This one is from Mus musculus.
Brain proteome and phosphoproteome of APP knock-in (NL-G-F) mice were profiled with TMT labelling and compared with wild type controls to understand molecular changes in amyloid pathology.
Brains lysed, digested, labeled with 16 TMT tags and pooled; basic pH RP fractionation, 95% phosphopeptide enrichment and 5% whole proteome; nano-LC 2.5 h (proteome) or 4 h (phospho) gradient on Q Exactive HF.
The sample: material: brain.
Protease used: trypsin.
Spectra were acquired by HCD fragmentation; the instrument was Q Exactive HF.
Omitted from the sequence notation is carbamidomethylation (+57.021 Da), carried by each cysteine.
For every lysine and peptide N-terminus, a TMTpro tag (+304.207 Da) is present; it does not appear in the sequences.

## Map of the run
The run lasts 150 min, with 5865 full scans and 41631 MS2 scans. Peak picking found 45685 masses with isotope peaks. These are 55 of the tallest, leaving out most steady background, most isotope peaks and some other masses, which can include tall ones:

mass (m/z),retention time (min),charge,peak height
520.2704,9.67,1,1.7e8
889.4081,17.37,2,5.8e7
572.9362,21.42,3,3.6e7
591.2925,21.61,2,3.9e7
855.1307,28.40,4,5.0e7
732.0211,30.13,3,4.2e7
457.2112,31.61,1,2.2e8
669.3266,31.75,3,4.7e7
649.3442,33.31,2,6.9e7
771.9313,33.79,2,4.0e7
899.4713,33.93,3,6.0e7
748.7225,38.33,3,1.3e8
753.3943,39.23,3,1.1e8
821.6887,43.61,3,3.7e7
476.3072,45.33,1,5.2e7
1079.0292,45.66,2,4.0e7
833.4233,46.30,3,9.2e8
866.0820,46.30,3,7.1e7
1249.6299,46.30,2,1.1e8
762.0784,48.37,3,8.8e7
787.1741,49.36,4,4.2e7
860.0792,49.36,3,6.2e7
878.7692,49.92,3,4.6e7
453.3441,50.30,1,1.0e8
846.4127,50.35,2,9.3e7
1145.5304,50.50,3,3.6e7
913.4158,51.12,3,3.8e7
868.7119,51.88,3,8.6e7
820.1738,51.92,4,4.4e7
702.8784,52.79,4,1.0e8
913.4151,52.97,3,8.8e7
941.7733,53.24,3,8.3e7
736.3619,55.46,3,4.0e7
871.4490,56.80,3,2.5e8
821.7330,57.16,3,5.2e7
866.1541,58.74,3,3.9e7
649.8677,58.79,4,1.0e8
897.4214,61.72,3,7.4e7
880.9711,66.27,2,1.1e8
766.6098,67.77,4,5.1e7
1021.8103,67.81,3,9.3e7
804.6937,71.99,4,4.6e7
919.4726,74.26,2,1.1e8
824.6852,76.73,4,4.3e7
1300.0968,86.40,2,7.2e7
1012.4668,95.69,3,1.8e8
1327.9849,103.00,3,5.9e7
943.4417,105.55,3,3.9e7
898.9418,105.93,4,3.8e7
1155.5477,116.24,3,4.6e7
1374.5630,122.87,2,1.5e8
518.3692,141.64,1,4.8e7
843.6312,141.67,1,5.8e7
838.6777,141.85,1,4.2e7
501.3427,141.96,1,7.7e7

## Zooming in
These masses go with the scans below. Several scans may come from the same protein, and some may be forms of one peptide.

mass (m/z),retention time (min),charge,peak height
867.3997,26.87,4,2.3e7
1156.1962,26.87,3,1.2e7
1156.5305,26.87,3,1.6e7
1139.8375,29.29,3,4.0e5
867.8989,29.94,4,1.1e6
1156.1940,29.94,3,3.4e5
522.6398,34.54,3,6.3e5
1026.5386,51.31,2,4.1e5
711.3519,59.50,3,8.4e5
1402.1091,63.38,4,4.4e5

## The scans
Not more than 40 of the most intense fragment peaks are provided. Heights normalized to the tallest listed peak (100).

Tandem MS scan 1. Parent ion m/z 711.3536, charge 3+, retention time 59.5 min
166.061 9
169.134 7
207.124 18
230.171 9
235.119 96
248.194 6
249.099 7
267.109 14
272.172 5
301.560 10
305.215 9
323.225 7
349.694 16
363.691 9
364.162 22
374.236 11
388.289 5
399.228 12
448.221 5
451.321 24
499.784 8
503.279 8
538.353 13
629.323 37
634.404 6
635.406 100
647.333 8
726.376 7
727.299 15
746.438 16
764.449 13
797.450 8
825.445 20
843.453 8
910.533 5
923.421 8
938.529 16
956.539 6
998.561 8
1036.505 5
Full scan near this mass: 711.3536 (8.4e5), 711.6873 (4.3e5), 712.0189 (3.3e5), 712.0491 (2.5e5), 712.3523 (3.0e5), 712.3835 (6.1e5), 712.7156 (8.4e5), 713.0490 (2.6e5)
First choice: S(ph)EGS(ph)PVLPHEPSK - secure
Protein: Traf2 and NCK-interacting protein kinase (Tnik, P83510)
Peak labels:
451.32  y1
538.35  y2
635.41  y3
764.45  y4
998.56  y6
499.78  y6 2+
746.44  y4-H2O
503.28  b2-H3PO4
727.30  b4-H3PO4
923.42  b6-H3PO4
1036.51  b7-H3PO4
364.16  int PHE
305.22  intact tag

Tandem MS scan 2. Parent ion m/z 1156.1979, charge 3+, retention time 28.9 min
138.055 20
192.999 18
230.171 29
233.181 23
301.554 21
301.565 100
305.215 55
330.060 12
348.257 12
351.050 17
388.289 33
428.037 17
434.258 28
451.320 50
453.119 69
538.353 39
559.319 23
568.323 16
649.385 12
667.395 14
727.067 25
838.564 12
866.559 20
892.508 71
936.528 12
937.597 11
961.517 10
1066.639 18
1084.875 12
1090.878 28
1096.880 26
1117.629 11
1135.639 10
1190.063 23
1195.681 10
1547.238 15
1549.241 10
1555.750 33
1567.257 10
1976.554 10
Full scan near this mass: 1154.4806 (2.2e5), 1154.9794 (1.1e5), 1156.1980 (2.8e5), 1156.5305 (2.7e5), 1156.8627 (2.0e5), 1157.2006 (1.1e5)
First choice: EKAEEEGGS(ph)EEEGSDRS(ph)PQESK - favoured / EKAEEEGGSEEEGS(ph)DRS(ph)PQESK - outside chance
Protein: Neurofilament medium polypeptide (Nefm, P08553)
Peak labels, assuming the first:
451.32  y1
538.35  y2
667.40  y3
892.51  y5
434.26  b1
866.56  b2
937.60  b3
1066.64  b4
1195.68  b5
649.39  y3-H2O
1117.63  y7-H3PO4
559.32  y7-H3PO4 2+
838.56  a2
305.22  intact tag

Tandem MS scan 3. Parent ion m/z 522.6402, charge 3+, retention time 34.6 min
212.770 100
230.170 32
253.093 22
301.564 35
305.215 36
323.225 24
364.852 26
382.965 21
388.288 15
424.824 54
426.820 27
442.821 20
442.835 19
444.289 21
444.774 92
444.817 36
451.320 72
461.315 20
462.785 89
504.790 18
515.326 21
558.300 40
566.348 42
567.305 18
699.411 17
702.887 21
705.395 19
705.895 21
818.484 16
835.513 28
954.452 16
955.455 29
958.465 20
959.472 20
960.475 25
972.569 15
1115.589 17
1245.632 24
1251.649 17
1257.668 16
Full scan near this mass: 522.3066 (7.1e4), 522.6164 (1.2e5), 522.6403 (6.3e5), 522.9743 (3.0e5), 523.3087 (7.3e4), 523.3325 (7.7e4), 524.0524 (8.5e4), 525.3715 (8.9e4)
First choice: RAPSFHDK - probable
Protein: Cytochrome c oxidase subunit 7B, mitochondrial (Cox7b, P56393)
Peak labels:
451.32  y1
566.35  y2
461.32  b1
1115.59  b7
558.30  b7 2+
515.33  b2-NH3
699.41  b4-NH3
305.22  intact tag

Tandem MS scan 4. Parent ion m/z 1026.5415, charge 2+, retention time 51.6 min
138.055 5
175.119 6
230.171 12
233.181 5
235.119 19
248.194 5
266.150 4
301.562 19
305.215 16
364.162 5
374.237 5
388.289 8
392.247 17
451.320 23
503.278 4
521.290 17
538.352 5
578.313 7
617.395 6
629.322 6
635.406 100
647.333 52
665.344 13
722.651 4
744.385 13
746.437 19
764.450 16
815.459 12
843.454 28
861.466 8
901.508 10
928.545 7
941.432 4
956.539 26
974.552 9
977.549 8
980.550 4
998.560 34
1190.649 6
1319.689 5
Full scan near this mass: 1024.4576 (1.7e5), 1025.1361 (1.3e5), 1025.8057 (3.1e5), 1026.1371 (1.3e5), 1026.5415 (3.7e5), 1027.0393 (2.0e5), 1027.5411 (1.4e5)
Relative to scan 1, this peptide measures about 79.97 Da lighter. The peaks in common include that scan's y1, y2, y3, y4 and y6.
First choice: SEGS(ph)PVLPHEPSK - secure
Protein: Traf2 and NCK-interacting protein kinase (Tnik, P83510)
Peak labels:
451.32  y1
538.35  y2
635.41  y3
764.45  y4
901.51  y5
998.56  y6
392.25  b1
521.29  b2
578.31  b3
941.43  b6
617.40  y3-H2O
746.44  y4-H2O
980.55  y6-H2O
503.28  b2-H2O
647.33  b4-H3PO4
744.39  b5-H3PO4
843.45  b6-H3PO4
956.54  b7-H3PO4
1190.65  b9-H3PO4
1319.69  b10-H3PO4
977.55  prec-H3PO4 2+
235.12  int PH
364.16  int PHE
305.22  intact tag

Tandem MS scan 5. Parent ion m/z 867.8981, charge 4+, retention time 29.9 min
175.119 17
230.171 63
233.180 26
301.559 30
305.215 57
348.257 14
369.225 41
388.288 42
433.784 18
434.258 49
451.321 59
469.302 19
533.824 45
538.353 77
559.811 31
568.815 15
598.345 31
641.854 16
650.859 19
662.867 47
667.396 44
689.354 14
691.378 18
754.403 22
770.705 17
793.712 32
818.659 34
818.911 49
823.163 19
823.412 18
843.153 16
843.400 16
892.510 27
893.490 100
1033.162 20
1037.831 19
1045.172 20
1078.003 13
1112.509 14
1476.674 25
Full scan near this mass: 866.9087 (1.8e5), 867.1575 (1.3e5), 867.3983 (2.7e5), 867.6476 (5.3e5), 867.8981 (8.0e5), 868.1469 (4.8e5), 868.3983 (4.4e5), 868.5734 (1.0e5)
First choice: EKAEEEGGS(ph)EEEGSDRS(ph)PQESK with an M+2 precursor - uncertain / EKAEEEGGSEEEGS(ph)DRS(ph)PQ(deam)ESK with an M+1 precursor - outside chance / EKAEEEGGS(ph)EEEGS(ph)DRSPQESK with an M+2 precursor - outside chance / EKAEEEGGSEEEGS(ph)DRS(ph)PQESK with an M+2 precursor - outside chance
Protein: Neurofilament medium polypeptide (Nefm, P08553)
Peak labels, assuming the first:
451.32  y1
538.35  y2
667.40  y3
892.51  y5
434.26  b1
433.78  b2 2+
469.30  b3 2+
533.82  b4 2+
598.35  b5 2+
662.87  b6 2+
691.38  b7 2+
754.40  b9-H3PO4 2+
305.22  intact tag

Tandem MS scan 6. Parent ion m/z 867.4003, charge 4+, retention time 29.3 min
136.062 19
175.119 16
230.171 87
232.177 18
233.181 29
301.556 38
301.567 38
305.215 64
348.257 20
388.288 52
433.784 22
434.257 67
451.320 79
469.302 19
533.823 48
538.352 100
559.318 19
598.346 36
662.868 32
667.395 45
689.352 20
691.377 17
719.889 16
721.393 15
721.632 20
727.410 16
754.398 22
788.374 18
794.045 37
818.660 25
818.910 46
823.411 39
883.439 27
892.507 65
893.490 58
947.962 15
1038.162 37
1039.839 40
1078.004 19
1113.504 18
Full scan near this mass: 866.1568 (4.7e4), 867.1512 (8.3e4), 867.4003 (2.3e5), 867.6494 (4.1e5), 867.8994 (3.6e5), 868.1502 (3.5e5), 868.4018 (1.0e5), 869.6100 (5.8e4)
First choice: EKAEEEGGS(ph)EEEGSDRS(ph)PQESK - probable
Protein: Neurofilament medium polypeptide (Nefm, P08553)
Peak labels:
451.32  y1
538.35  y2
667.40  y3
892.51  y5
434.26  b1
433.78  b2 2+
469.30  b3 2+
533.82  b4 2+
598.35  b5 2+
662.87  b6 2+
691.38  b7 2+
719.89  b8 2+
559.32  y7-H3PO4 2+
754.40  b9-H3PO4 2+
883.44  b11-H3PO4 2+
947.96  b12-H3PO4 2+
305.22  intact tag

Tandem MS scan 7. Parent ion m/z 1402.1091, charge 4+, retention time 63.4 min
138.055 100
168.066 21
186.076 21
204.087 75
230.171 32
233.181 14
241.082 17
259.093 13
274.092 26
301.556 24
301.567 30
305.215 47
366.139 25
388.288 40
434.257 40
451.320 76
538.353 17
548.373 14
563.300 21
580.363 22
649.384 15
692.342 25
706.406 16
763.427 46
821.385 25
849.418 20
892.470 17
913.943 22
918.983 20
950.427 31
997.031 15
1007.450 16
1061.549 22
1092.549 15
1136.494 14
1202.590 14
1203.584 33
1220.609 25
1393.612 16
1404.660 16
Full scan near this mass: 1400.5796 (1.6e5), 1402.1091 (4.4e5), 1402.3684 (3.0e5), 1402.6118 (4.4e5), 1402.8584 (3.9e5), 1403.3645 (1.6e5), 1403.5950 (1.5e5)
First choice: EEEEEGEKEEEEEGQEEEEEEDEGVKS(ph)DQAEEGGS(ph)EK - secure
Protein: Neurofilament medium polypeptide (Nefm, P08553)
Peak labels:
451.32  y1
580.36  y2
434.26  b1
563.30  b2
692.34  b3
821.39  b4
950.43  b5
1007.45  b6
1136.49  b7
849.42  b9 2+
913.94  b10 2+
1393.61  b18 2+
649.38  y3-H3PO4
706.41  y4-H3PO4
763.43  y5-H3PO4
892.47  y6-H3PO4
1092.55  y8-H3PO4
1220.61  y9-H3PO4
241.08  int EE-H2O
259.09  int EE
305.22  intact tag

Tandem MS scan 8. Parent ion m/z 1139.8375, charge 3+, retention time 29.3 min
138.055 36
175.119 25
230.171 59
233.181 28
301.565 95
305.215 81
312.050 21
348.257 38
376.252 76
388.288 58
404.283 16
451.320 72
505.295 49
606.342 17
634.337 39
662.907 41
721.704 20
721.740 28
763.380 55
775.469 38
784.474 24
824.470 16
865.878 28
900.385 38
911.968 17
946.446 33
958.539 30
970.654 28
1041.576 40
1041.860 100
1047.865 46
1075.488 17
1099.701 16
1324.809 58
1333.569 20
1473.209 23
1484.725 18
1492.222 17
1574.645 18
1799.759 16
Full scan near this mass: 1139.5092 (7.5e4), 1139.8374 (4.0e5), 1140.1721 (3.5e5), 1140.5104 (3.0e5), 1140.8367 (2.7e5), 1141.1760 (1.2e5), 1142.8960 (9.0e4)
First choice: AEEEGGS(ph)EEEGS(ph)DRS(ph)PQESKK - probable
Protein: Neurofilament medium polypeptide (Nefm, P08553)
Peak labels:
451.32  y1
970.65  y3
1099.70  y4
1324.81  y6
662.91  y6 2+
376.25  b1
505.30  b2
634.34  b3
763.38  b4
775.47  y8-H3PO4 2+
946.45  b7-H3PO4
1075.49  b8-H3PO4
1333.57  b10-H3PO4
348.26  a1
606.34  a3
305.22  intact tag

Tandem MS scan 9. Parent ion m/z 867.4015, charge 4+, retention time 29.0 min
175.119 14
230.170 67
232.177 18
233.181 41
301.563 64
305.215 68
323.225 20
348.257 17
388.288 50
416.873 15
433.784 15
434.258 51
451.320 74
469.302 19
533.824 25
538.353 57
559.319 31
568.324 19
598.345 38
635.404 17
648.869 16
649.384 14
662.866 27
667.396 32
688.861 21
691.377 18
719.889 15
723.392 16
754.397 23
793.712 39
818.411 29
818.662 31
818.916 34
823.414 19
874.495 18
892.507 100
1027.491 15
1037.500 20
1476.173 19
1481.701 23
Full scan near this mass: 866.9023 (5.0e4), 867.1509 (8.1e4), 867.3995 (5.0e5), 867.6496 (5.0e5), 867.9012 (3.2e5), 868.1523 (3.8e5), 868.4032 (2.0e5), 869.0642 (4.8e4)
Same precursor as scan 6 and at about the same time. Shared peaks include that scan's b5 2+, b6 2+, b7 2+, b8 2+, y1, y2, y3 and y5.
First choice: EKAEEEGGS(ph)EEEGSDRS(ph)PQESK - probable / EKAEEEGGS(ph)EEEGS(ph)DRSPQESK - outside chance
Protein: Neurofilament medium polypeptide (Nefm, P08553)
Peak labels, assuming the first:
451.32  y1
538.35  y2
667.40  y3
892.51  y5
434.26  b1
433.78  b2 2+
469.30  b3 2+
533.82  b4 2+
598.35  b5 2+
662.87  b6 2+
691.38  b7 2+
719.89  b8 2+
649.38  y3-H2O
874.50  y5-H2O
559.32  y7-H3PO4 2+
688.86  y10-H3PO4 2+
754.40  b9-H3PO4 2+
818.92  b10-H3PO4 2+
305.22  intact tag

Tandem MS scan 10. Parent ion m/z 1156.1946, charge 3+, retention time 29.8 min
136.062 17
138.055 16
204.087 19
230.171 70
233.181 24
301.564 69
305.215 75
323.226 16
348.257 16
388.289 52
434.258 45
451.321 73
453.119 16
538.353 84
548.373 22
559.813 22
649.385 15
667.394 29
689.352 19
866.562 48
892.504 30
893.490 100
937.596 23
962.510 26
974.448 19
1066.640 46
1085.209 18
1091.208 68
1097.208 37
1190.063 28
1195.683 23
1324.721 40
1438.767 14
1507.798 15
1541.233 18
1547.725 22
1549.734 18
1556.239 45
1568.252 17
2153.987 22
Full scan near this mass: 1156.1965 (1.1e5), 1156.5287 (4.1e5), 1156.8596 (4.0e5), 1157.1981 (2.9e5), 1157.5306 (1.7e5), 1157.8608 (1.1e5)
The same neutral mass as scan 6, at another charge and at about the same time. A modification may sit on another residue here, which would move the fragments between the two sites. The peaks in common include scan 6's b1, y1, y2, y3 and y5.
First choice: EKAEEEGGSEEEGS(ph)DRS(ph)PQESK - uncertain / EKAEEEGGS(ph)EEEGSDRS(ph)PQESK - outside chance / EKAEEEGGS(ph)EEEGS(ph)DRSPQESK - outside chance
Protein: Neurofilament medium polypeptide (Nefm, P08553)
Peak labels, assuming the first:
451.32  y1
538.35  y2
667.39  y3
892.50  y5
434.26  b1
866.56  b2
937.60  b3
1066.64  b4
1195.68  b5
1324.72  b6
1438.77  b8
649.39  y3-H2O
1507.80  b9-H2O
2153.99  b15-H3PO4
305.22  intact tag

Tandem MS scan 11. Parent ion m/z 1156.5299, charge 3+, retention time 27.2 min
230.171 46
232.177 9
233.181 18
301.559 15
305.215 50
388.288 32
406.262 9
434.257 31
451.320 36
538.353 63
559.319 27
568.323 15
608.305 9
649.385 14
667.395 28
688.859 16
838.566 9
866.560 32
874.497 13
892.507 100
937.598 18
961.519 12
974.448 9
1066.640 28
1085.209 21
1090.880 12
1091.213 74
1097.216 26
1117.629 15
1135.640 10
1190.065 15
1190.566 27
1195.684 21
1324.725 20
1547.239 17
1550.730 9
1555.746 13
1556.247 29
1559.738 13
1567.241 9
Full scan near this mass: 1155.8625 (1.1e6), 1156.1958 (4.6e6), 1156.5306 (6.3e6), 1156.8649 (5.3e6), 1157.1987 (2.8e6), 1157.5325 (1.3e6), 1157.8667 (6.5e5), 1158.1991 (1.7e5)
First choice: EKAEEEGGS(ph)EEEGSDRS(ph)PQESK with an M+1 precursor - probable
Protein: Neurofilament medium polypeptide (Nefm, P08553)
Peak labels:
451.32  y1
538.35  y2
667.40  y3
892.51  y5
608.31  y7 2+
434.26  b1
866.56  b2
937.60  b3
1066.64  b4
1195.68  b5
1324.73  b6
649.39  y3-H2O
874.50  y5-H2O
1117.63  y7-H3PO4
559.32  y7-H3PO4 2+
688.86  y10-H3PO4 2+
406.26  a1
838.57  a2
305.22  intact tag

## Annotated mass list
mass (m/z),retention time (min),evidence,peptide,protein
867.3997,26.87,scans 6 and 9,EKAEEEGGS(ph)EEEGSDRS(ph)PQESK,Nefm
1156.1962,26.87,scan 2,EKAEEEGGS(ph)EEEGSDRS(ph)PQESK (site uncertain),Nefm
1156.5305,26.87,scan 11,EKAEEEGGS(ph)EEEGSDRS(ph)PQESK with an M+1 precursor,Nefm
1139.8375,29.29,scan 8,AEEEGGS(ph)EEEGS(ph)DRS(ph)PQESKK,Nefm
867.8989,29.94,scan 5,EKAEEEGGS(ph)EEEGSDRS(ph)PQESK with an M+2 precursor (modification uncertain),Nefm
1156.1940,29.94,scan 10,EKAEEEGGSEEEGS(ph)DRS(ph)PQESK (site uncertain),Nefm
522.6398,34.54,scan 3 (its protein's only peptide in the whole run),RAPSFHDK,Cox7b (rests on one peptide)
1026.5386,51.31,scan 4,SEGS(ph)PVLPHEPSK,Tnik
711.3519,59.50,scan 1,S(ph)EGS(ph)PVLPHEPSK,Tnik
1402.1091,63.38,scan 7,EEEEEGEKEEEEEGQEEEEEEDEGVKS(ph)DQAEEGGS(ph)EK,Nefm

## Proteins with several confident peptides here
- Scans 2, 5, 6, 7, 8, 9, 10 and 11: 3 peptides of Neurofilament medium polypeptide (Nefm, P08553). These scans cover residues 511-547 and 707-729 of its 848 residues.